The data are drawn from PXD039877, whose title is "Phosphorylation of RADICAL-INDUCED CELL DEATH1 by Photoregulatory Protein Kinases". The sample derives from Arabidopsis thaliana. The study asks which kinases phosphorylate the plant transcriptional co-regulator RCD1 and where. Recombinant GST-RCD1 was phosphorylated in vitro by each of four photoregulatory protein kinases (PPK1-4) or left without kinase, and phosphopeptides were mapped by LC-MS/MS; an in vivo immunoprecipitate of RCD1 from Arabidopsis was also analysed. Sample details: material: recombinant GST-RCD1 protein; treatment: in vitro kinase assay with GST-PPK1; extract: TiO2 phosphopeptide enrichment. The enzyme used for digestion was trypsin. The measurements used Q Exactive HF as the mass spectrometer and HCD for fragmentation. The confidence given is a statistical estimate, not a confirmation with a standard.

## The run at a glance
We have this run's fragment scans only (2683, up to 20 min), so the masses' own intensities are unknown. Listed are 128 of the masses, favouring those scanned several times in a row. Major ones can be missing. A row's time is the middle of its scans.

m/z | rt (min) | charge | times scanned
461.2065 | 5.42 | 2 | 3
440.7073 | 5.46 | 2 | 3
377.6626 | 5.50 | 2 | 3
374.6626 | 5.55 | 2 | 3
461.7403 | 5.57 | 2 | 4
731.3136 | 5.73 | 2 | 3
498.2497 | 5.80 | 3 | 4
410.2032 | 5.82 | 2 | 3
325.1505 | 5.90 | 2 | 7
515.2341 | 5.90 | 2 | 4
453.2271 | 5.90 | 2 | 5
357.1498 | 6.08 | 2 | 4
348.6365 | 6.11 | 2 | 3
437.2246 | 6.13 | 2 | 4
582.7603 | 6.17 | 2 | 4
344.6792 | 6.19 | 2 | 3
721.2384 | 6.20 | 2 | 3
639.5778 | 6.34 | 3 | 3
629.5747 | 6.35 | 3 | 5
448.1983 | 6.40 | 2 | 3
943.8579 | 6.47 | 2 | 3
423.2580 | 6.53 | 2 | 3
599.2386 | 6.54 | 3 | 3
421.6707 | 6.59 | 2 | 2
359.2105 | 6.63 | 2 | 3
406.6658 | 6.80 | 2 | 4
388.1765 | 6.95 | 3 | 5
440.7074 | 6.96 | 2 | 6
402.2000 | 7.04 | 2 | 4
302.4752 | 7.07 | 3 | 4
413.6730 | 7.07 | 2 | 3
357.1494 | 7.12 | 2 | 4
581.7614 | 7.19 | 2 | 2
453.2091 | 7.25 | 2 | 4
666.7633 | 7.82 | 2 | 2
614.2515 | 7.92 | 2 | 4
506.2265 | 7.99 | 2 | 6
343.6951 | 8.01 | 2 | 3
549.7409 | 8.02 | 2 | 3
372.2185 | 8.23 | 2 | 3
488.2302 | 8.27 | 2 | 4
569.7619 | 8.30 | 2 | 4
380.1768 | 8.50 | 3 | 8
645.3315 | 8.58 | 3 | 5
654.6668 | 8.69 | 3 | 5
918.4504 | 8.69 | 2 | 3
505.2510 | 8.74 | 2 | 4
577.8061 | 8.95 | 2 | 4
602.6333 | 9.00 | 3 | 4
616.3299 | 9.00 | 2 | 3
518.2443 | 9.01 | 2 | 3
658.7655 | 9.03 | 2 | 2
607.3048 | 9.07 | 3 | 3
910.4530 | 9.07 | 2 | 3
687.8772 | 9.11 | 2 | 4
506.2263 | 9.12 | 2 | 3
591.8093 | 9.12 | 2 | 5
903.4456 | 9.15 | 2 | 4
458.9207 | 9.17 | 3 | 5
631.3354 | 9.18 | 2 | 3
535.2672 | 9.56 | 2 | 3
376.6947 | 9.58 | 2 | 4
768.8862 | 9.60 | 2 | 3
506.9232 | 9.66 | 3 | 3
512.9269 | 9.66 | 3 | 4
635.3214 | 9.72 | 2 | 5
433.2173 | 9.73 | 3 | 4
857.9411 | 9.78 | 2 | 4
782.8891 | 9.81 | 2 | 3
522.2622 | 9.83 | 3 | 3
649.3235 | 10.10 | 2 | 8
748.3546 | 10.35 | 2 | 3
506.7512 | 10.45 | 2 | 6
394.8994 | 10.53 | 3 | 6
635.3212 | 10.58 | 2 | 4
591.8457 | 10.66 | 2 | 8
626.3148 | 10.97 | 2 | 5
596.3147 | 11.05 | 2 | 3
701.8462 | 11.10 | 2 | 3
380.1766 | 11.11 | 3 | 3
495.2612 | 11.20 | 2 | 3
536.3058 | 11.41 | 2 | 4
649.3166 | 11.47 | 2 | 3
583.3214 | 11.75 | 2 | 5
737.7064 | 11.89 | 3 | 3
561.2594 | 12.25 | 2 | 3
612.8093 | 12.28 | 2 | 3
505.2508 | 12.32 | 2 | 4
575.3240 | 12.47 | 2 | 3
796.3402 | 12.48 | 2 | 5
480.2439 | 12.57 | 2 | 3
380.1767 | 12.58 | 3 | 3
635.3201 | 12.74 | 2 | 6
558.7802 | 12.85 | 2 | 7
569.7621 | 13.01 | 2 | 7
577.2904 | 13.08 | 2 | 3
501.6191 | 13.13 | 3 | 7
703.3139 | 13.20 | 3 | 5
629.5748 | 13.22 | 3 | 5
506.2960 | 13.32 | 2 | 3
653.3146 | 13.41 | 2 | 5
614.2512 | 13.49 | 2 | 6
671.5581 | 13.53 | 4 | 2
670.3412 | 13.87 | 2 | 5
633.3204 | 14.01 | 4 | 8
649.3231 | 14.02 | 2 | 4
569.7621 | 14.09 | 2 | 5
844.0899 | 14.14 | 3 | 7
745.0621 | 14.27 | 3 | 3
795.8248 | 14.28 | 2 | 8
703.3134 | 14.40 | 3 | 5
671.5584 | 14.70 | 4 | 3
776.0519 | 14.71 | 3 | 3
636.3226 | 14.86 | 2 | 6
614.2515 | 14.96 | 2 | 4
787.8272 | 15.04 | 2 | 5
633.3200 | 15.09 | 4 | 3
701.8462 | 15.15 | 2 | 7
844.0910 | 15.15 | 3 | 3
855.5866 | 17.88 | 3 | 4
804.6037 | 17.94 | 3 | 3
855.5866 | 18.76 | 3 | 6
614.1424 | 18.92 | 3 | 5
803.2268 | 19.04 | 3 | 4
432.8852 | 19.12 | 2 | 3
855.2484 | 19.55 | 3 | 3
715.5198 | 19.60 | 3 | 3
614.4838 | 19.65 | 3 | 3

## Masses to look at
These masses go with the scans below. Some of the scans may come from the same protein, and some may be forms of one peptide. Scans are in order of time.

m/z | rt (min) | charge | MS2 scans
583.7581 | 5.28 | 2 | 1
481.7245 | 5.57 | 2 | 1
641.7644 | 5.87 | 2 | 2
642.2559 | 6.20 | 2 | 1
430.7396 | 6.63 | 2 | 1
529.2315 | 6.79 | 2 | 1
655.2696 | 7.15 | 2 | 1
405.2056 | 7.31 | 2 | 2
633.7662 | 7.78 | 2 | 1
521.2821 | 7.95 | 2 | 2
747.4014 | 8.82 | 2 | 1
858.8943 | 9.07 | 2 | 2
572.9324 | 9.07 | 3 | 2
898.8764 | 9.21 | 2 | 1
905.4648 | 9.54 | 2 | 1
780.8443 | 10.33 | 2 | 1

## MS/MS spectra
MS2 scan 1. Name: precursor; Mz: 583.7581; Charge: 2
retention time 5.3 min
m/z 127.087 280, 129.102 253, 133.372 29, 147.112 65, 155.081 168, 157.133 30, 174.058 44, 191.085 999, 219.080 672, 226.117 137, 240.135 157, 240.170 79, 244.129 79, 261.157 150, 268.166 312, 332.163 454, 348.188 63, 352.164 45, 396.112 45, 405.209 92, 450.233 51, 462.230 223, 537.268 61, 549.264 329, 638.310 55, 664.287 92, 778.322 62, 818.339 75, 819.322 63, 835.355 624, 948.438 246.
First choice: M[Oxidation]AIGNDSGGSNK
Match confidence: 99%
Protein: non-specific serine/threonine protein kinase (AT9943_LOCUS10940, A0A7G2EPX0)
Marked peaks: {"147.112": "y1", "261.157": "y2", "348.188": "y3", "405.209": "y4", "462.230": "y5", "549.264": "y6", "664.287": "y7", "778.322": "y8", "835.355": "y9", "948.438": "y10", "219.080": "b2", "332.163": "b3", "819.322": "b9", "129.102": "y1-H2O", "244.129": "y2-NH3", "818.339": "y9-NH3", "155.081": "b2-CH4SO", "268.166": "b3-CH4SO", "191.085": "a2"}

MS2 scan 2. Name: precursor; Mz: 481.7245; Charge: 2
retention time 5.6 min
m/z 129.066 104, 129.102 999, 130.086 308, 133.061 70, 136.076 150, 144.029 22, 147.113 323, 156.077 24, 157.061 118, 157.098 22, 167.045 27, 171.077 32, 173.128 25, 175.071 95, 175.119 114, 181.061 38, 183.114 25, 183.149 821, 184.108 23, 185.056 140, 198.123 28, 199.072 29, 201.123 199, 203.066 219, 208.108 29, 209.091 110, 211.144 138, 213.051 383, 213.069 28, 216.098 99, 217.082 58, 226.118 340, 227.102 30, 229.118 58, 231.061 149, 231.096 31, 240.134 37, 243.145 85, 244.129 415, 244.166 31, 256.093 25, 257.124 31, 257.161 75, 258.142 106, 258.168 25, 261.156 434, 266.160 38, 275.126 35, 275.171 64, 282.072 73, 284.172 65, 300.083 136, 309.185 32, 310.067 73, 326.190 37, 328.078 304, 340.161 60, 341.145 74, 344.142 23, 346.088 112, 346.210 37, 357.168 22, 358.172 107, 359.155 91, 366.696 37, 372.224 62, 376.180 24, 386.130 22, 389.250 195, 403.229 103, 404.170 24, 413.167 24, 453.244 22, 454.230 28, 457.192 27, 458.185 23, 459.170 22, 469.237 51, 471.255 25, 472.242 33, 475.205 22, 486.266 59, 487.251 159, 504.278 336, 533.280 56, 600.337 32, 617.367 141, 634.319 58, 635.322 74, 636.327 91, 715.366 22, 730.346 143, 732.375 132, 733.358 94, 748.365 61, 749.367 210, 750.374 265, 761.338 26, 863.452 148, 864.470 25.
First choice: [Formyl]-DSDIDKNK
Match confidence: 85%
Protein: non-specific serine/threonine protein kinase (AT9943_LOCUS10940, A0A7G2EPX0)
Marked peaks: {"147.113": "y1", "261.156": "y2", "389.250": "y3", "504.278": "y4", "617.367": "y5", "309.185": "y5²⁺", "366.696": "y6²⁺", "144.029": "b1", "231.061": "b2", "346.088": "b3", "459.170": "b4", "129.102": "y1-H2O", "130.086": "y1-NH3", "243.145": "y2-H2O", "244.129": "y2-NH3", "372.224": "y3-NH3", "486.266": "y4-H2O", "487.251": "y4-NH3", "600.337": "y5-NH3", "715.366": "y6-NH3", "213.051": "b2-H2O", "328.078": "b3-H2O", "203.066": "a2", "344.142": "DID internal", "358.172": "DKN internal", "471.255": "IDKN internal", "472.242": "DIDK internal"}

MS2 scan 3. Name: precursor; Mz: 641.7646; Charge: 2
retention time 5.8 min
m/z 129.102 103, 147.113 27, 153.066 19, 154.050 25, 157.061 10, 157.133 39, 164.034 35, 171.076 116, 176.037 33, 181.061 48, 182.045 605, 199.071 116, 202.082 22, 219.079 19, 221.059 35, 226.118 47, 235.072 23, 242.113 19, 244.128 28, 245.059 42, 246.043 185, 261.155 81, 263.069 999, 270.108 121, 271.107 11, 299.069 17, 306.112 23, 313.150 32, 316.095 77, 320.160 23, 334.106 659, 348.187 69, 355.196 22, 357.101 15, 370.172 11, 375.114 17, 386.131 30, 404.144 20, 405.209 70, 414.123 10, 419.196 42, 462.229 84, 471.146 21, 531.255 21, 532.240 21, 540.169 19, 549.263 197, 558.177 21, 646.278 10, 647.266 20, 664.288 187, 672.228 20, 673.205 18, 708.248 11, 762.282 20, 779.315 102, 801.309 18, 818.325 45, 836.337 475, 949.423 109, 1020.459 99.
Relative to scan 1, the neutral mass is about 116.01 Da heavier. The peaks in common include scan 1's y1, y2, y3, y4, y5, y6 and y7.
First choice: DM[Oxidation]AIGN[Deamidated]DSGGSNK
Match confidence: 99%
Protein: non-specific serine/threonine protein kinase (AT9943_LOCUS10940, A0A7G2EPX0)
Marked peaks: {"147.113": "y1", "261.155": "y2", "348.187": "y3", "405.209": "y4", "462.229": "y5", "549.263": "y6", "664.288": "y7", "779.315": "y8", "836.337": "y9", "949.423": "y10", "1020.459": "y11", "263.069": "b2", "334.106": "b3", "129.102": "y1-H2O", "244.128": "y2-NH3", "531.255": "y6-H2O", "532.240": "y6-NH3", "646.278": "y7-H2O", "647.266": "y7-NH3", "762.282": "y8-NH3", "818.325": "y9-H2O", "199.071": "b2-CH4SO", "245.059": "b2-H2O", "270.108": "b3-CH4SO", "316.095": "b3-H2O", "235.072": "a2", "306.112": "a3", "202.082": "SN internal", "219.079": "M[Oxidation]A internal", "375.114": "GN[Deamidated]DS internal"}

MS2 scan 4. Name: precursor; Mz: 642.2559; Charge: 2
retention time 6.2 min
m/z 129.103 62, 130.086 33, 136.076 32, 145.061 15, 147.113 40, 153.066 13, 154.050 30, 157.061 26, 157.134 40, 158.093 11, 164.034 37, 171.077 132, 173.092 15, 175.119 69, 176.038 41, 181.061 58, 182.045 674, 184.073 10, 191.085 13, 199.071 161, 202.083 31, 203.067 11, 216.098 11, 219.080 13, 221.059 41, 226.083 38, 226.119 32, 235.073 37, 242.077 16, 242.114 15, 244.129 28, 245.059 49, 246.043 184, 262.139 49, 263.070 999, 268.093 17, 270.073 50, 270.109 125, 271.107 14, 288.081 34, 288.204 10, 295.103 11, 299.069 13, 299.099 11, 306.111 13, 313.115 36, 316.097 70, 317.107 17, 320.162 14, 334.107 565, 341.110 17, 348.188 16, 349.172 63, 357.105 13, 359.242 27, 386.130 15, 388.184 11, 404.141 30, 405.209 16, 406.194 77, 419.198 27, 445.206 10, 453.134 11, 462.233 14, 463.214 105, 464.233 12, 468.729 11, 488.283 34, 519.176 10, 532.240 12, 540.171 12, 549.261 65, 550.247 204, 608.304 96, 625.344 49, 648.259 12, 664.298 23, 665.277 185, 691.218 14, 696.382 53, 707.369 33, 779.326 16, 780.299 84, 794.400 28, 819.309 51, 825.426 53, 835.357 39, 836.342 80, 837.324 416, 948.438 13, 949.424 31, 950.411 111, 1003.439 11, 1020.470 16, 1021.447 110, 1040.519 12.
Compared with scan 3, the neutral mass is about 0.98 Da heavier. The peaks in common include that scan's b2, b3 and y1. Shifted by that mass: that scan's y2 to 262.139, y3 to 349.172, y4 to 406.194, y5 to 463.214, y6 to 550.247.
First choice: DM[Oxidation]AIGN[Deamidated]DSGGSN[Deamidated]K
Match confidence: 99%
Protein: non-specific serine/threonine protein kinase (AT9943_LOCUS10940, A0A7G2EPX0)
Marked peaks: {"147.113": "y1", "262.139": "y2", "349.172": "y3", "406.194": "y4", "463.214": "y5", "550.247": "y6", "665.277": "y7", "780.299": "y8", "837.324": "y9", "950.411": "y10", "1021.447": "y11", "263.070": "b2", "334.107": "b3", "129.103": "y1-H2O", "130.086": "y1-NH3", "244.129": "y2-H2O", "388.184": "y4-H2O", "445.206": "y5-H2O", "532.240": "y6-H2O", "819.309": "y9-H2O", "1003.439": "y11-H2O", "199.071": "b2-CH4SO", "245.059": "b2-H2O", "270.109": "b3-CH4SO", "316.097": "b3-H2O", "235.073": "a2", "306.111": "a3", "145.061": "SG internal", "184.073": "SGG-H2O internal", "191.085": "M[Oxidation]A-CO internal", "202.083": "SGG internal", "203.067": "DS internal", "219.080": "M[Oxidation]A internal", "288.081": "GN[Deamidated]D internal", "317.107": "DSGG internal"}

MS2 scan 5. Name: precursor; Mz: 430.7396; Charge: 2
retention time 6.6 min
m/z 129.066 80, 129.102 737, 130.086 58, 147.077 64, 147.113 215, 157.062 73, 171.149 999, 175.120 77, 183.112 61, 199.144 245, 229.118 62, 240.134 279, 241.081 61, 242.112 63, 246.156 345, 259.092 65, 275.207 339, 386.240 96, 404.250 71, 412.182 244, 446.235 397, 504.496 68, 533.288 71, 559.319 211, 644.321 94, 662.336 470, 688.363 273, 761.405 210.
First choice: VVEEEKK
Match confidence: 99%
Protein: non-specific serine/threonine protein kinase (AT9943_LOCUS10940, A0A7G2EPX0) (or a close relative)
Marked peaks: {"147.113": "y1", "275.207": "y2", "404.250": "y3", "533.288": "y4", "662.336": "y5", "761.405": "y6", "199.144": "b2", "129.102": "y1-H2O", "130.086": "y1-NH3", "386.240": "y3-H2O", "644.321": "y5-H2O", "171.149": "a2", "229.118": "VE internal", "241.081": "EE-H2O internal", "259.092": "EE internal"}

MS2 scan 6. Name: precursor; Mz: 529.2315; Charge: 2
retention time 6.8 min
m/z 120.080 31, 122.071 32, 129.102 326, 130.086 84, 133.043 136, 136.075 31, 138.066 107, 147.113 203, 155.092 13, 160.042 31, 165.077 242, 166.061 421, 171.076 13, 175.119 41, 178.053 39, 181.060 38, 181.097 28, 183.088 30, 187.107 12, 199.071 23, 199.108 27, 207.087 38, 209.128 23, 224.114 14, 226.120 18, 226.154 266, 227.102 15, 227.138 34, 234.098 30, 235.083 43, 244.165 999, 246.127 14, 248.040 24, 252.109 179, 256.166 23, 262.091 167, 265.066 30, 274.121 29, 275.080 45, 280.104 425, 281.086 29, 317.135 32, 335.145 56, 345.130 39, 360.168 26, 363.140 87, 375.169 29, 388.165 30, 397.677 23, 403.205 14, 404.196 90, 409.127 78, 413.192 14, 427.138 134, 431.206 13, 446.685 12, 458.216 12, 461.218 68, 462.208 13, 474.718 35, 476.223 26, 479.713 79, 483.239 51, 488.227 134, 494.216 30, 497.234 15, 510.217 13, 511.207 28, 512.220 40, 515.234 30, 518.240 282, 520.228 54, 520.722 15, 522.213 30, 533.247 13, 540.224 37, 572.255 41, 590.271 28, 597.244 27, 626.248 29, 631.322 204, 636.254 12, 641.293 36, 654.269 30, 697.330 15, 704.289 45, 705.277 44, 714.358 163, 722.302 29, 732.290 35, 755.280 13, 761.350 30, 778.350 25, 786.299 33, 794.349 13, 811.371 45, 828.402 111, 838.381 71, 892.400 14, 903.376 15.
First choice: [Formyl]-HNM[Oxidation]LGGC[Carbamidomethyl]PK
Match confidence: 90%
Protein: Glutathione S-transferase class-mu 26 kDa isozyme (P08515, Schistosoma japonicum)
Marked peaks: {"147.113": "y1", "244.165": "y2", "404.196": "y3", "461.218": "y4", "518.240": "y5", "631.322": "y6", "892.400": "y8", "166.061": "b1", "280.104": "b2", "427.138": "b3", "540.224": "b4", "597.244": "b5", "654.269": "b6", "129.102": "y1-H2O", "130.086": "y1-NH3", "226.154": "y2-H2O", "227.138": "y2-NH3", "714.358": "y7-CH4SO", "828.402": "y8-CH4SO", "262.091": "b2-H2O", "363.140": "b3-CH4SO", "409.127": "b3-H2O", "476.223": "b4-CH4SO", "522.213": "b4-H2O", "533.247": "b5-CH4SO", "590.271": "b6-CH4SO", "636.254": "b6-H2O", "138.066": "a1", "252.109": "a2", "497.234": "precursor-CH4SO²⁺", "520.228": "precursor-H2O²⁺", "520.722": "precursor-NH3²⁺", "275.080": "GGC[Carbamidomethyl] internal", "375.169": "NM[Oxidation]L internal", "388.165": "LGGC[Carbamidomethyl] internal", "133.043": "imm(C(cam))"}

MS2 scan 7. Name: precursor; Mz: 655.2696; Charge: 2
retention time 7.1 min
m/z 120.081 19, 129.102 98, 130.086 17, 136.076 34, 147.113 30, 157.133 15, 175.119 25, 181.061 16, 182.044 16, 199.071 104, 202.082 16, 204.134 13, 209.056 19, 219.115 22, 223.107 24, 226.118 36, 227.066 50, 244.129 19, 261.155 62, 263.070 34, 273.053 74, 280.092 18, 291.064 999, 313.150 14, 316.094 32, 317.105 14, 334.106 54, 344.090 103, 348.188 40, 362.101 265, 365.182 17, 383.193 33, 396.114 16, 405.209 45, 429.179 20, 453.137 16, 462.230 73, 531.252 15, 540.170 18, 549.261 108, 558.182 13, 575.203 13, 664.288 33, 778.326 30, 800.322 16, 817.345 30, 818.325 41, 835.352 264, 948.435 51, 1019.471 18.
Against scan 3, this peptide measures about 27.01 Da heavier. The peaks in common include that scan's y1, y2, y3, y4, y5, y6 and y7.
First choice: [Formyl]-DM[Oxidation]AIGNDSGGSNK
Match confidence: 85%
Protein: non-specific serine/threonine protein kinase (AT9943_LOCUS10940, A0A7G2EPX0)
Marked peaks: {"147.113": "y1", "261.155": "y2", "348.188": "y3", "405.209": "y4", "462.230": "y5", "549.261": "y6", "664.288": "y7", "778.326": "y8", "835.352": "y9", "948.435": "y10", "1019.471": "y11", "291.064": "b2", "362.101": "b3", "129.102": "y1-H2O", "130.086": "y1-NH3", "244.129": "y2-NH3", "531.252": "y6-H2O", "817.345": "y9-H2O", "818.325": "y9-NH3", "227.066": "b2-CH4SO", "273.053": "b2-H2O", "344.090": "b3-H2O", "263.070": "a2", "334.106": "a3", "202.082": "SN internal"}

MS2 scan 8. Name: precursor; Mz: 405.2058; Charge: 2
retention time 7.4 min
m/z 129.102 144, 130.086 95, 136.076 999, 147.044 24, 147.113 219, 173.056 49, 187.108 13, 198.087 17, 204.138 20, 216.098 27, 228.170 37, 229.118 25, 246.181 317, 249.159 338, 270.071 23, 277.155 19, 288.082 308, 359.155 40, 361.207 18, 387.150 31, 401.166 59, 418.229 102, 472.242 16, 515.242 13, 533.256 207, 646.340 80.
First choice: YIDGDVK
Match confidence: 99%
Protein: Glutathione S-transferase class-mu 26 kDa isozyme (P08515, Schistosoma japonicum)
Marked peaks: {"147.113": "y1", "246.181": "y2", "361.207": "y3", "418.229": "y4", "533.256": "y5", "646.340": "y6", "277.155": "b2", "129.102": "y1-H2O", "130.086": "y1-NH3", "228.170": "y2-H2O", "515.242": "y5-H2O", "249.159": "a2", "173.056": "DG internal", "229.118": "ID internal", "288.082": "DGD internal", "387.150": "DGDV internal", "401.166": "IDGD internal", "136.076": "imm(Y)"}

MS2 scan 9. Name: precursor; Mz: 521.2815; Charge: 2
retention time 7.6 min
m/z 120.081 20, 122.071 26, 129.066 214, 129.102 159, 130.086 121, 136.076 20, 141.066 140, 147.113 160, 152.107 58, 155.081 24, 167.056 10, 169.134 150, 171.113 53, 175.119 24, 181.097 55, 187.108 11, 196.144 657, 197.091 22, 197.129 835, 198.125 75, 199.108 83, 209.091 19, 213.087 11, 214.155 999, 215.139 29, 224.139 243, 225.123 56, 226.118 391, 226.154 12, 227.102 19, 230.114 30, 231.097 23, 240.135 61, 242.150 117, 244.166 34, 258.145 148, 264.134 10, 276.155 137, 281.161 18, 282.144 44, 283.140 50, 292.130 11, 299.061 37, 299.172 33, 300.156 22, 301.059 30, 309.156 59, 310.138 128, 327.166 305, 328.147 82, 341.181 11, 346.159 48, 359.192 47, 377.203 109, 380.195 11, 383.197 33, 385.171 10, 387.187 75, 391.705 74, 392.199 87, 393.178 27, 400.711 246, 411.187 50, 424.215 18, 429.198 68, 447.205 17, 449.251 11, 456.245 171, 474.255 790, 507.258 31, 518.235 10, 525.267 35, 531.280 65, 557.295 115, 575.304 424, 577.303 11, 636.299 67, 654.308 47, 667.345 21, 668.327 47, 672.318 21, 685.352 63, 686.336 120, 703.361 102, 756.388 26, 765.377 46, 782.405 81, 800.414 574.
First choice: QLPQTPTEK
Match confidence: 99%
Protein: non-specific serine/threonine protein kinase (AT9943_LOCUS10940, A0A7G2EPX0)
Marked peaks: {"147.113": "y1", "276.155": "y2", "377.203": "y3", "474.255": "y4", "575.304": "y5", "703.361": "y6", "800.414": "y7", "400.711": "y7²⁺", "242.150": "b2", "129.102": "y1-H2O", "130.086": "y1-NH3", "258.145": "y2-H2O", "359.192": "y3-H2O", "456.245": "y4-H2O", "557.295": "y5-H2O", "685.352": "y6-H2O", "686.336": "y6-NH3", "782.405": "y7-H2O", "391.705": "y7-H2O²⁺", "392.199": "y7-NH3²⁺", "224.139": "b2-H2O", "225.123": "b2-NH3", "449.251": "b4-H2O", "214.155": "a2", "171.113": "TP-CO internal", "181.097": "TP-H2O internal", "198.125": "PQ-CO internal", "199.108": "TP internal", "213.087": "TE-H2O internal", "226.118": "PQ internal", "230.114": "QT internal", "231.097": "TE internal", "282.144": "TPT-H2O internal", "300.156": "TPT internal", "309.156": "PQT-H2O internal", "327.166": "PQT internal", "429.198": "TPTE internal", "525.267": "PQTPT internal", "654.308": "PQTPTE internal"}

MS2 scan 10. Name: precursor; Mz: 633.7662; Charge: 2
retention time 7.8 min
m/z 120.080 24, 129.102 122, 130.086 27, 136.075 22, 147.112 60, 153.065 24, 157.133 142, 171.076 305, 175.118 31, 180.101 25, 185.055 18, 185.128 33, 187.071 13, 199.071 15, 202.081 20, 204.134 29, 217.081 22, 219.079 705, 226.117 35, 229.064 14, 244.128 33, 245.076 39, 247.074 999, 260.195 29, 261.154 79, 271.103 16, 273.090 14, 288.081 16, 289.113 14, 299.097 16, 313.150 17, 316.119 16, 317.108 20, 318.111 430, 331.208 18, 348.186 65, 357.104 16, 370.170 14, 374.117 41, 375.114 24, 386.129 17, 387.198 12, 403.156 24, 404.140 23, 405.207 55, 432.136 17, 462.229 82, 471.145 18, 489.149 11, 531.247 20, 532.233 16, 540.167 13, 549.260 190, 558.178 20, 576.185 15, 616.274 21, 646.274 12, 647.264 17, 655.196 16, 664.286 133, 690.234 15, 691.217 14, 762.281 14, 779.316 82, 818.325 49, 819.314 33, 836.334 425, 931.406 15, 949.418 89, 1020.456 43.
Compared with scan 3, this peptide measures about 16.00 Da lighter. Recurring here: that scan's y4, y5, y6, y7, y8, y9, y10 and y11. Shifted by that mass: scan 3's b2 to 247.074, b3 to 318.111.
First choice: DMAIGN[Deamidated]DSGGSNK
Match confidence: 99%
Protein: non-specific serine/threonine protein kinase (AT9943_LOCUS10940, A0A7G2EPX0)
Marked peaks: {"147.112": "y1", "261.154": "y2", "348.186": "y3", "405.207": "y4", "462.229": "y5", "549.260": "y6", "664.286": "y7", "779.316": "y8", "836.334": "y9", "949.418": "y10", "1020.456": "y11", "247.074": "b2", "318.111": "b3", "129.102": "y1-H2O", "130.086": "y1-NH3", "244.128": "y2-NH3", "387.198": "y4-H2O", "531.247": "y6-H2O", "532.233": "y6-NH3", "646.274": "y7-H2O", "647.264": "y7-NH3", "762.281": "y8-NH3", "818.325": "y9-H2O", "819.314": "y9-NH3", "931.406": "y10-H2O", "229.064": "b2-H2O", "219.079": "a2", "157.133": "AI-CO internal", "185.128": "AI internal", "202.081": "SN internal", "288.081": "GN[Deamidated]D internal", "289.113": "SGGS internal", "317.108": "DSGG internal", "375.114": "GN[Deamidated]DS internal"}

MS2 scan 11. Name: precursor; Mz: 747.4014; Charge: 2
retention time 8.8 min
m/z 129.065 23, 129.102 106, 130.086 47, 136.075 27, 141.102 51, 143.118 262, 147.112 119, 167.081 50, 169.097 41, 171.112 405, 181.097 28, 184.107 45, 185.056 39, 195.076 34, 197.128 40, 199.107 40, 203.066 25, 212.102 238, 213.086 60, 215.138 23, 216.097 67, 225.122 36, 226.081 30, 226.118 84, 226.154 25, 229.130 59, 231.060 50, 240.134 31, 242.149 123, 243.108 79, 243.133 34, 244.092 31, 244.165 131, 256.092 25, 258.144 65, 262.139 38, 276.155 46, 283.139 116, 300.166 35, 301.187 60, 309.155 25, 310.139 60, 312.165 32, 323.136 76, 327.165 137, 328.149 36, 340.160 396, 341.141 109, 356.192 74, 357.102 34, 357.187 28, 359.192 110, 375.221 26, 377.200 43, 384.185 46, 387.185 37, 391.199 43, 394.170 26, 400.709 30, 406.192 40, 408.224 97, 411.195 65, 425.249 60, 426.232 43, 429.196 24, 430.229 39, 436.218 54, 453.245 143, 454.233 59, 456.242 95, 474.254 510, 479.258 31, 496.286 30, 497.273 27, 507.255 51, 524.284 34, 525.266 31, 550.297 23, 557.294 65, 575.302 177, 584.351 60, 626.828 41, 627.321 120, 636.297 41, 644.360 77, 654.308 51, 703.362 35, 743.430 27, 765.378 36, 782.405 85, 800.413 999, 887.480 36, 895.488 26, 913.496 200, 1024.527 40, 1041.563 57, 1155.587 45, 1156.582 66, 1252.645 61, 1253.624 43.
Relative to scan 9, the neutral mass is about 452.24 Da heavier. Shared peaks include scan 9's y1, y2, y3, y4, y5, y6, y7 and y7²⁺.
First choice: AVAPNQLPQTPTEK
Match confidence: 99%
Protein: non-specific serine/threonine protein kinase (AT9943_LOCUS10940, A0A7G2EPX0)
Marked peaks: {"147.112": "y1", "276.155": "y2", "377.200": "y3", "474.254": "y4", "575.302": "y5", "703.362": "y6", "800.413": "y7", "400.709": "y7²⁺", "913.496": "y8", "1041.563": "y9", "1155.587": "y10", "1252.645": "y11", "626.828": "y11²⁺", "171.112": "b2", "242.149": "b3", "453.245": "b5", "129.102": "y1-H2O", "130.086": "y1-NH3", "258.144": "y2-H2O", "359.192": "y3-H2O", "456.242": "y4-H2O", "557.294": "y5-H2O", "782.405": "y7-H2O", "895.488": "y8-H2O", "1024.527": "y9-NH3", "436.218": "b5-NH3", "143.118": "a2", "425.249": "a5", "141.102": "AP-CO internal", "169.097": "AP internal", "181.097": "TP-H2O internal", "184.107": "PN-CO internal", "199.107": "TP internal", "212.102": "PN internal", "226.118": "PQ internal", "243.108": "NQ internal", "283.139": "APN internal", "309.155": "PQT-H2O internal", "310.139": "PTE-H2O internal", "327.165": "PQT internal", "328.149": "PTE internal", "340.160": "PNQ internal", "356.192": "NQL internal", "411.195": "APNQ internal", "429.196": "TPTE internal", "525.266": "PQTPT internal", "550.297": "PNQLP internal", "654.308": "PQTPTE internal"}

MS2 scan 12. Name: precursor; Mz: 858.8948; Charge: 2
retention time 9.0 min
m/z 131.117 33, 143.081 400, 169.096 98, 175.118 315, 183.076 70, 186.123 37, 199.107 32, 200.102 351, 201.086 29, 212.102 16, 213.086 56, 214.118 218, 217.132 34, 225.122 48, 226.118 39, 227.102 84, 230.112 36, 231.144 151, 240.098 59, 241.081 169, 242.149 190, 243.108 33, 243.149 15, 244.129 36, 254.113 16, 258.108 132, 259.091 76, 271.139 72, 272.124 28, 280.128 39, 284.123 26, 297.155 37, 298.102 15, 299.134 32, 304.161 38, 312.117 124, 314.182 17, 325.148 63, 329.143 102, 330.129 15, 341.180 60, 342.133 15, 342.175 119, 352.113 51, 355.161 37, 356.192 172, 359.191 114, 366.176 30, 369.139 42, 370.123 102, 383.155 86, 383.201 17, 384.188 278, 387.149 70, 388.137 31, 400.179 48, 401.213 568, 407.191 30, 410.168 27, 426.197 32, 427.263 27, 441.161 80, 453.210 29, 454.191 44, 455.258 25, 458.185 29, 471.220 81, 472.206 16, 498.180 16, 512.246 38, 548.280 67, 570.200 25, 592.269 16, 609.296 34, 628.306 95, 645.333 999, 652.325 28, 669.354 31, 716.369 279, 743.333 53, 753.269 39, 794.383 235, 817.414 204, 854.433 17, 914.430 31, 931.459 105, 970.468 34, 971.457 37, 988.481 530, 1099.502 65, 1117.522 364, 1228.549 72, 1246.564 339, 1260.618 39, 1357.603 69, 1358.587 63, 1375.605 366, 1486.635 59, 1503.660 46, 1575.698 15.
First choice: AAAQEEEGNTAPFPER
Match confidence: 99%
Protein: non-specific serine/threonine protein kinase (AT9943_LOCUS10940, A0A7G2EPX0)
Marked peaks: {"175.118": "y1", "304.161": "y2", "401.213": "y3", "548.280": "y4", "645.333": "y5", "716.369": "y6", "817.414": "y7", "931.459": "y8", "988.481": "y9", "1117.522": "y10", "1246.564": "y11", "1375.605": "y12", "1503.660": "y13", "143.081": "b2", "214.118": "b3", "342.175": "b4", "471.220": "b5", "383.201": "y3-H2O", "384.188": "y3-NH3", "628.306": "y5-NH3", "914.430": "y8-NH3", "970.468": "y9-H2O", "971.457": "y9-NH3", "1099.502": "y10-H2O", "1228.549": "y11-H2O", "1357.603": "y12-H2O", "1358.587": "y12-NH3", "1486.635": "y13-NH3", "743.333": "y13-H2O²⁺", "325.148": "b4-NH3", "453.210": "b5-H2O", "454.191": "b5-NH3", "186.123": "a3", "314.182": "a4", "169.096": "AP internal", "199.107": "PE-CO internal", "200.102": "AQ internal", "227.102": "PE internal", "230.112": "QE-CO internal", "240.098": "QE-H2O internal", "241.081": "EE-H2O internal", "258.108": "QE internal", "259.091": "EE internal", "271.139": "AAQ internal", "329.143": "AQE internal", "369.139": "QEE-H2O internal", "370.123": "EEE-H2O internal", "387.149": "QEE internal", "388.137": "EEE internal", "400.179": "AAQE internal", "458.185": "AQEE internal"}

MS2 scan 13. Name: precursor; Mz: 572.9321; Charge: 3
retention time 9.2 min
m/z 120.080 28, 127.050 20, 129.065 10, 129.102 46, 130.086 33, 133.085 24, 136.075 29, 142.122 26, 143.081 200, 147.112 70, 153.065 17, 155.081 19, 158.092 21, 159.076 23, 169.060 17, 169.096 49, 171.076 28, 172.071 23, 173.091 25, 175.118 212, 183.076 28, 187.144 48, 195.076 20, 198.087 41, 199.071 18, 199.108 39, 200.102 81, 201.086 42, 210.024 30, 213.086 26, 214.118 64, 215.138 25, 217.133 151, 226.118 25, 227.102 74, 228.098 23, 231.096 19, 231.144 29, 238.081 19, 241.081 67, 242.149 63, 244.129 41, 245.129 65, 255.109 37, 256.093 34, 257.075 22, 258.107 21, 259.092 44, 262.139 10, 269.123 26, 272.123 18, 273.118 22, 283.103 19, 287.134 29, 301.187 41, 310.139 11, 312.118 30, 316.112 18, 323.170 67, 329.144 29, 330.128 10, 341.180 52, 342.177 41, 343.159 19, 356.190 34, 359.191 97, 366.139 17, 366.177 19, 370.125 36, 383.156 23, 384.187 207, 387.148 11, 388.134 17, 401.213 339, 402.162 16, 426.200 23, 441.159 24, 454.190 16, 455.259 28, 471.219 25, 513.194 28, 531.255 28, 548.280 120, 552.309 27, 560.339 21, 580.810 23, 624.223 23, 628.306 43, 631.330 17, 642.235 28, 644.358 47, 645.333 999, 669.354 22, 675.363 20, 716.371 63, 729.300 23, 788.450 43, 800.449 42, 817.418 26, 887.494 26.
The same neutral mass as scan 12, in a different charge state and at about the same time. Recurring here: that scan's b4, b5, y1, y3, y4, y5, y6 and y7.
First choice: AAAQEEEGNTAPFPER
Match confidence: 99%
Protein: non-specific serine/threonine protein kinase (AT9943_LOCUS10940, A0A7G2EPX0)
Marked peaks: {"175.118": "y1", "401.213": "y3", "548.280": "y4", "645.333": "y5", "323.170": "y5²⁺", "716.371": "y6", "817.418": "y7", "143.081": "b2", "214.118": "b3", "342.177": "b4", "471.219": "b5", "729.300": "b7", "158.092": "y1-NH3", "287.134": "y2-NH3", "384.187": "y3-NH3", "531.255": "y4-NH3", "628.306": "y5-NH3", "454.190": "b5-NH3", "155.081": "TA-H2O internal", "169.096": "AP internal", "172.071": "GN internal", "173.091": "TA internal", "199.108": "PE-CO internal", "200.102": "AQ internal", "217.133": "PF-CO internal", "227.102": "PE internal", "231.096": "EE-CO internal", "241.081": "EE-H2O internal", "245.129": "PF internal", "255.109": "GNT-H2O internal", "258.107": "QE internal", "259.092": "EE internal", "273.118": "GNT internal", "316.112": "EEG internal", "329.144": "AQE internal", "370.125": "EEE-H2O internal", "387.148": "QEE internal", "388.134": "EEE internal", "402.162": "EGNT internal", "120.080": "imm(F)"}

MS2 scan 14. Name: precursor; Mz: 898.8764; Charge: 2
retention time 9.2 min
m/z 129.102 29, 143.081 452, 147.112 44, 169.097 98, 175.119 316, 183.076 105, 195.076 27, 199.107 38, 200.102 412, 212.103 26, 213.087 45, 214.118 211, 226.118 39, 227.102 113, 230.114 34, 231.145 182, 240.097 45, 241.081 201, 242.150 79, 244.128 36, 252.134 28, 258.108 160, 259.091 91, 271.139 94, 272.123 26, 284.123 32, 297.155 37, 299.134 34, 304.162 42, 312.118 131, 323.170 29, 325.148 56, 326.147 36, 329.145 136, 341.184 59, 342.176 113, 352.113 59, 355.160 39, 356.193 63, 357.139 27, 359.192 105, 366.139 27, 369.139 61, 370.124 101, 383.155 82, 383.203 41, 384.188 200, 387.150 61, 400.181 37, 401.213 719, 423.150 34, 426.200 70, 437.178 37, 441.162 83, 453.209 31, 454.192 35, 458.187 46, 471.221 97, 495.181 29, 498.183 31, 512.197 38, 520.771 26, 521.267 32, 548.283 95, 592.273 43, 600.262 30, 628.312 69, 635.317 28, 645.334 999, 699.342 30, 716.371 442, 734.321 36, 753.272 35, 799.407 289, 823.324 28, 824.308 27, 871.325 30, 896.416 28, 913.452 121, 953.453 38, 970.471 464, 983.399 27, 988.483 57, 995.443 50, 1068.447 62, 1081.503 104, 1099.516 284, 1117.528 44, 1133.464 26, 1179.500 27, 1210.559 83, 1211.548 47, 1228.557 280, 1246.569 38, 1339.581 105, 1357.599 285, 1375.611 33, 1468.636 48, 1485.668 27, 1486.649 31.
Relative to scan 12, this peptide measures about 79.96 Da heavier. The peaks in common include that scan's b4, b5, y1, y2, y3, y4, y5 and y6. Shifted by that mass: scan 12's y9 to 1068.447.
First choice: AAAQEEEGNT[Phospho]APFPER
Match confidence: 99%
Protein: non-specific serine/threonine protein kinase (AT9943_LOCUS10940, A0A7G2EPX0)
Marked peaks: {"175.119": "y1", "304.162": "y2", "401.213": "y3", "548.283": "y4", "645.334": "y5", "716.371": "y6", "1068.447": "y9", "143.081": "b2", "214.118": "b3", "342.176": "b4", "471.221": "b5", "600.262": "b6", "383.203": "y3-H2O", "384.188": "y3-NH3", "628.312": "y5-NH3", "699.342": "y6-NH3", "799.407": "y7-H3PO4", "913.452": "y8-H3PO4", "970.471": "y9-H3PO4", "1099.516": "y10-H3PO4", "1228.557": "y11-H3PO4", "1357.599": "y12-H3PO4", "1485.668": "y13-H3PO4", "325.148": "b4-NH3", "453.209": "b5-H2O", "454.192": "b5-NH3", "983.399": "b10-H3PO4", "169.097": "AP internal", "199.107": "PE-CO internal", "200.102": "AQ internal", "227.102": "PE internal", "230.114": "QE-CO internal", "240.097": "QE-H2O internal", "241.081": "EE-H2O internal", "258.108": "QE internal", "259.091": "EE internal", "271.139": "AAQ internal", "329.145": "AQE internal", "369.139": "QEE-H2O internal", "387.150": "QEE internal", "400.181": "AAQE internal", "458.187": "AQEE internal"}

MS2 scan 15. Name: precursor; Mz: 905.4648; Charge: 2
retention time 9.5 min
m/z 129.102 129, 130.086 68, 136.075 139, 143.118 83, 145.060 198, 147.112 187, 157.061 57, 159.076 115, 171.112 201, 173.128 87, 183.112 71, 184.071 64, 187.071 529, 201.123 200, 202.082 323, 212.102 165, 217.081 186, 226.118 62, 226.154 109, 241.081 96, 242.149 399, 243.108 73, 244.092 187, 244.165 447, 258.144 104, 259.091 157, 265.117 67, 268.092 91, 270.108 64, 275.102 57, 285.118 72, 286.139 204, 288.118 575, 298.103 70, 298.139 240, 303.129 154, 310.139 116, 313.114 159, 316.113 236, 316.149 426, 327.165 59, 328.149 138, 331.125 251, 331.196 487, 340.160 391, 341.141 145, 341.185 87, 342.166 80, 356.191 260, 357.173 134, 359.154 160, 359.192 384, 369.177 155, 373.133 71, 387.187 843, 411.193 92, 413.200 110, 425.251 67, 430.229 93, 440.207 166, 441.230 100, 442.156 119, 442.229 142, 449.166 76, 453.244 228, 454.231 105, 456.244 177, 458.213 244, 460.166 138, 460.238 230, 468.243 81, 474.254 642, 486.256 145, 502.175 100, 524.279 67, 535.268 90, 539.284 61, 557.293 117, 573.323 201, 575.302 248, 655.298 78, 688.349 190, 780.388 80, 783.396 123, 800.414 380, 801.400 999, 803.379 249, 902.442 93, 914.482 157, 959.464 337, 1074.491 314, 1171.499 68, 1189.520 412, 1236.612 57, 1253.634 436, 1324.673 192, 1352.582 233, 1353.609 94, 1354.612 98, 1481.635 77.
Against scan 11, the neutral mass is about 316.13 Da heavier. Recurring here: that scan's y1, y4 and y5.
First choice: VTDAVAPNQLPQ[Deamidated]TPTEK
Match confidence: 90%
Protein: non-specific serine/threonine protein kinase (AT9943_LOCUS10940, A0A7G2EPX0)
Marked peaks: {"147.112": "y1", "474.254": "y4", "575.302": "y5", "801.400": "y7", "914.482": "y8", "1253.634": "y11", "1324.673": "y12", "201.123": "b2", "316.149": "b3", "387.187": "b4", "486.256": "b5", "557.293": "b6", "129.102": "y1-H2O", "130.086": "y1-NH3", "258.144": "y2-H2O", "359.192": "y3-H2O", "456.244": "y4-H2O", "1236.612": "y11-NH3", "183.112": "b2-H2O", "298.139": "b3-H2O", "369.177": "b4-H2O", "468.243": "b5-H2O", "539.284": "b6-H2O", "173.128": "a2", "242.149": "AVA internal", "270.108": "TDA-H2O internal", "286.139": "DAV internal", "288.118": "TDA internal", "310.139": "PQ[Deamidated]T-H2O internal", "328.149": "PQ[Deamidated]T internal", "340.160": "PNQ internal", "356.191": "NQL internal", "453.244": "PNQL internal"}

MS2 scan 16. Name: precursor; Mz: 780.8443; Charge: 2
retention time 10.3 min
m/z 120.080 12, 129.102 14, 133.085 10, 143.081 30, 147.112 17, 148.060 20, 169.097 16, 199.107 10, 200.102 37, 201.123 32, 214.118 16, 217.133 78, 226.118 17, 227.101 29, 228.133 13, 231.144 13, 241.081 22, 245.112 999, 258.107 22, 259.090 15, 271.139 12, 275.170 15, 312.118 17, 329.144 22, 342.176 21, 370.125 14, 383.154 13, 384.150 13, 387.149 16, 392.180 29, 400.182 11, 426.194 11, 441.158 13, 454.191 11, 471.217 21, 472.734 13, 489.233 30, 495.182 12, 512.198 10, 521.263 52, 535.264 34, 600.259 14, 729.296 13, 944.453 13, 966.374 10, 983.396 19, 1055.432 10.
Relative to scan 13, the neutral mass is about 156.10 Da lighter. Shared peaks include that scan's b2, b3, b4, b5 and b7. Moved by the same mass: scan 13's y3 to 245.112 (y2 here), y4 to 392.180 (y3 here), y5 to 489.233 (y4 here).
First choice: AAAQEEEGNTAPFPE
Match confidence: 99%
Protein: non-specific serine/threonine protein kinase (AT9943_LOCUS10940, A0A7G2EPX0)
Marked peaks: {"148.060": "y1", "245.112": "y2", "392.180": "y3", "489.233": "y4", "143.081": "b2", "214.118": "b3", "342.176": "b4", "471.217": "b5", "600.259": "b6", "729.296": "b7", "227.101": "y2-H2O", "454.191": "b5-NH3", "983.396": "b10-H2O", "1055.432": "b11-NH3", "169.097": "AP internal", "200.102": "AQ internal", "241.081": "EE-H2O internal", "258.107": "QE internal", "259.090": "EE internal", "271.139": "AAQ internal", "329.144": "AQE internal", "387.149": "QEE internal", "400.182": "AAQE internal", "120.080": "imm(F)"}

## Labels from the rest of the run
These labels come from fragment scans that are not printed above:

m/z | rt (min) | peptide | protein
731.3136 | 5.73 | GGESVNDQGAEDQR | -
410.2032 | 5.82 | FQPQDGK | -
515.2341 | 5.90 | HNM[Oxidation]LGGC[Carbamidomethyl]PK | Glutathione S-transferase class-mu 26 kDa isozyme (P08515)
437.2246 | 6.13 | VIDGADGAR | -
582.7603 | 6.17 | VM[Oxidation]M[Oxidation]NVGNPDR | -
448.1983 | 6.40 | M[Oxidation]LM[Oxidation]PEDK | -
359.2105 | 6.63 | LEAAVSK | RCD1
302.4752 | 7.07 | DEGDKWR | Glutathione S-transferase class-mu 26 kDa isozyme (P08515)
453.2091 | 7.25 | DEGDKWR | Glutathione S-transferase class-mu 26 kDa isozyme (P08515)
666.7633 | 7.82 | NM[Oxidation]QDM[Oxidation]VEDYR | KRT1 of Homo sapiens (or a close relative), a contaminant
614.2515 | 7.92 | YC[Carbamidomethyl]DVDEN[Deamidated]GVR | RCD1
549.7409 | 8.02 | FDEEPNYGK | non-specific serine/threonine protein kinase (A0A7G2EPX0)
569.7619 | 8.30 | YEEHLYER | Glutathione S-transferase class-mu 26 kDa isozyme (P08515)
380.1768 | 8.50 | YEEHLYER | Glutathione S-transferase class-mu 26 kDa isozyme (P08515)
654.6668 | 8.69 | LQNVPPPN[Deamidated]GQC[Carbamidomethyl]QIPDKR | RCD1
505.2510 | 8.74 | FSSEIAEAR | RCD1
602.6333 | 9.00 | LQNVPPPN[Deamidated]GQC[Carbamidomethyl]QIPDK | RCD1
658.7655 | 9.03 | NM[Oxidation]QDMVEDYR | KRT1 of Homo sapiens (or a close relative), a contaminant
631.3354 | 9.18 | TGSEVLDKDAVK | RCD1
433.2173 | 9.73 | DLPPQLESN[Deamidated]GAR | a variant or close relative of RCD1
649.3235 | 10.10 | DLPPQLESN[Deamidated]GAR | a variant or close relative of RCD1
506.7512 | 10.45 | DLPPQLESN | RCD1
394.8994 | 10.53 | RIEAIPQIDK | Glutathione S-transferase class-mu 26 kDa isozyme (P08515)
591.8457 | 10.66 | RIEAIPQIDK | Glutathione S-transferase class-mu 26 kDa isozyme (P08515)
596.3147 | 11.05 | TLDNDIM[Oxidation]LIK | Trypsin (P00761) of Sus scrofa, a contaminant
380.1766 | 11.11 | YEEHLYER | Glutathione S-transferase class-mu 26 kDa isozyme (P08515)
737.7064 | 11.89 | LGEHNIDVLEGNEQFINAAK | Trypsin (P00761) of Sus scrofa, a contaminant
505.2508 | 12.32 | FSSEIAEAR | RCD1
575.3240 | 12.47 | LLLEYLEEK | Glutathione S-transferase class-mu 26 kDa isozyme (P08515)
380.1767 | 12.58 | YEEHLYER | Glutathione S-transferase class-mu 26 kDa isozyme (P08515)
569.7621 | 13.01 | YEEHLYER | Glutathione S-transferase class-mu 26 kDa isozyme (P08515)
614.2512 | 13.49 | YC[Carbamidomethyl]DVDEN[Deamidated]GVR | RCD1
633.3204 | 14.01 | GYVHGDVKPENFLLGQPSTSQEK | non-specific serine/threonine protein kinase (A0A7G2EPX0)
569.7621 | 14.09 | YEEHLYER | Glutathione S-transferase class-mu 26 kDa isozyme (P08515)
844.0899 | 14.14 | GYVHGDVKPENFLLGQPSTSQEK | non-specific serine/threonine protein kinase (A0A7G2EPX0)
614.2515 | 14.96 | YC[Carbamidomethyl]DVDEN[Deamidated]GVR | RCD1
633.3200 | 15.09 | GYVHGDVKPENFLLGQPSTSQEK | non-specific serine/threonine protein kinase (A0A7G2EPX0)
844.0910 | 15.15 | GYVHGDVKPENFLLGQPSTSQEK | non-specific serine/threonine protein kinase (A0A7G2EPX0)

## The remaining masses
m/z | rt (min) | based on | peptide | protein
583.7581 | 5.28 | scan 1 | M[Oxidation]AIGNDSGGSNK | non-specific serine/threonine protein kinase (A0A7G2EPX0)
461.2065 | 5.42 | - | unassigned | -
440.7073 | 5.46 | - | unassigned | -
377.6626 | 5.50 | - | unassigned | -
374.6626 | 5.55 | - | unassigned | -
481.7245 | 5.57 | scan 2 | [Formyl]-DSDIDKNK | non-specific serine/threonine protein kinase (A0A7G2EPX0)
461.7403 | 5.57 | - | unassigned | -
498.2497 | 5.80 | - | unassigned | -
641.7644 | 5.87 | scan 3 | DM[Oxidation]AIGN[Deamidated]DSGGSNK | non-specific serine/threonine protein kinase (A0A7G2EPX0)
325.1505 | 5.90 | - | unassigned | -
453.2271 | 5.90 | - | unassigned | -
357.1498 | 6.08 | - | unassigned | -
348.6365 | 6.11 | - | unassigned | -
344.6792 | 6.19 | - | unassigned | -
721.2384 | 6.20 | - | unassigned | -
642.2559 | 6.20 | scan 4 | DM[Oxidation]AIGN[Deamidated]DSGGSN[Deamidated]K | non-specific serine/threonine protein kinase (A0A7G2EPX0)
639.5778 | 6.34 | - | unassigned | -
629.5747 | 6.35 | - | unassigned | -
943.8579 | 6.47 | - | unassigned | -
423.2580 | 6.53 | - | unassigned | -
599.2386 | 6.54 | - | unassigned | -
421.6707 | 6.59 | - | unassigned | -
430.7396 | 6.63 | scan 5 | VVEEEKK | non-specific serine/threonine protein kinase (A0A7G2EPX0) (or a close relative)
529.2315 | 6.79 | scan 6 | [Formyl]-HNM[Oxidation]LGGC[Carbamidomethyl]PK | Glutathione S-transferase class-mu 26 kDa isozyme (P08515)
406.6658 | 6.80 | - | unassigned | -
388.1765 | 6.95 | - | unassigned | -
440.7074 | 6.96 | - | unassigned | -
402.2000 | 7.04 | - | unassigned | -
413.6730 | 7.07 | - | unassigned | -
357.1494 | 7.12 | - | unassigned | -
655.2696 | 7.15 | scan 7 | [Formyl]-DM[Oxidation]AIGNDSGGSNK | non-specific serine/threonine protein kinase (A0A7G2EPX0)
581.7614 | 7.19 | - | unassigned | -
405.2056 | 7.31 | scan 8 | YIDGDVK | Glutathione S-transferase class-mu 26 kDa isozyme (P08515)
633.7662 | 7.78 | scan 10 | DMAIGN[Deamidated]DSGGSNK | non-specific serine/threonine protein kinase (A0A7G2EPX0)
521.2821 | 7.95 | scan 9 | QLPQTPTEK | non-specific serine/threonine protein kinase (A0A7G2EPX0)
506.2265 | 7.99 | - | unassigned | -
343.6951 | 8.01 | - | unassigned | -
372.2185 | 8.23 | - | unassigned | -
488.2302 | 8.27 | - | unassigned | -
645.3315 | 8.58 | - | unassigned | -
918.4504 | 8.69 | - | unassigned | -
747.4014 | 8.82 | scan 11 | AVAPNQLPQTPTEK | non-specific serine/threonine protein kinase (A0A7G2EPX0)
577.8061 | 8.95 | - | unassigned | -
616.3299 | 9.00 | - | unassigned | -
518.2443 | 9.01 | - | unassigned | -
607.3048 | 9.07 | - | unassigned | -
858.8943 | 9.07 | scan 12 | AAAQEEEGNTAPFPER | non-specific serine/threonine protein kinase (A0A7G2EPX0)
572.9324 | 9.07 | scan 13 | AAAQEEEGNTAPFPER | non-specific serine/threonine protein kinase (A0A7G2EPX0)
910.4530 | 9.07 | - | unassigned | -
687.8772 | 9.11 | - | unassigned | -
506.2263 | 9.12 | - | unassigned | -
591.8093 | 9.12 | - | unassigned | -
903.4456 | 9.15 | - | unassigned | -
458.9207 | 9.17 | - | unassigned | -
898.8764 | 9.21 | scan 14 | AAAQEEEGNT[Phospho]APFPER | non-specific serine/threonine protein kinase (A0A7G2EPX0)
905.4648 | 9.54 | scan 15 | VTDAVAPNQLPQ[Deamidated]TPTEK | non-specific serine/threonine protein kinase (A0A7G2EPX0)
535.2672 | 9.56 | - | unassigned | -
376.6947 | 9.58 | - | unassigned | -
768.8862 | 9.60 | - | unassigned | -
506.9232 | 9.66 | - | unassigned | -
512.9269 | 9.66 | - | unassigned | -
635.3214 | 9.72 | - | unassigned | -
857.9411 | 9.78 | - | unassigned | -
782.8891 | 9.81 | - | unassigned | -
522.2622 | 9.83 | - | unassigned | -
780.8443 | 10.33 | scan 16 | AAAQEEEGNTAPFPE | non-specific serine/threonine protein kinase (A0A7G2EPX0)
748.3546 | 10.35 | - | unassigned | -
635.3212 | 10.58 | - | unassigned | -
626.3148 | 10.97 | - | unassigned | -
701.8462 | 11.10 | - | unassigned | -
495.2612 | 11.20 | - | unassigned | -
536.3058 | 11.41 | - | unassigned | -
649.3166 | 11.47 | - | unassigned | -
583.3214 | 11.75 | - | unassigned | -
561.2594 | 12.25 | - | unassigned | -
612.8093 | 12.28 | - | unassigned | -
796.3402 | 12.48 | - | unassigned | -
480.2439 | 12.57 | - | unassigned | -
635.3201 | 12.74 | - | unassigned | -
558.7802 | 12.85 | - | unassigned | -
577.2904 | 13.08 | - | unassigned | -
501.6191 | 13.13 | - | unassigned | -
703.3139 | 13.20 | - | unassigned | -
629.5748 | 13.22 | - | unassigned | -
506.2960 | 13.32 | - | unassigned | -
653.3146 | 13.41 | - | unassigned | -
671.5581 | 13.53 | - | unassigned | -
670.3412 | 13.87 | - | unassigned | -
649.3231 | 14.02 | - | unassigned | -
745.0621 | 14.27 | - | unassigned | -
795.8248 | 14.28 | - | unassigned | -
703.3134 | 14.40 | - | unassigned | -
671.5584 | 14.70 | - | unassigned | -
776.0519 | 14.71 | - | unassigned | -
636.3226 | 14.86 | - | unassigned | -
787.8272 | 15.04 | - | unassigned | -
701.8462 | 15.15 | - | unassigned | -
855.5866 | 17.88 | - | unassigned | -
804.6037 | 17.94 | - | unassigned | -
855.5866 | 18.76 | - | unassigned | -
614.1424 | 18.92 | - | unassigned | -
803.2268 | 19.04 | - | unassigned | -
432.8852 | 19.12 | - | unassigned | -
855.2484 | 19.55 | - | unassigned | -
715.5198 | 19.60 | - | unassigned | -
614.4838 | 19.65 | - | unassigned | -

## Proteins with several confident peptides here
- Scans 1, 2, 3, 4, 5, 7, 9, 10, 11, 12, 13, 14, 15 and 16: 9 peptides of non-specific serine/threonine protein kinase (AT9943_LOCUS10940, A0A7G2EPX0). These scans cover residues 185-201, 253-260 and 265-300 of its 875 residues. 1 of the peptides could also come from a close relative.
- Scans 6 and 8: 2 peptides of Glutathione S-transferase class-mu 26 kDa isozyme (P08515, Schistosoma japonicum). These scans cover residues 58-64 and 79-87 of its 218 residues.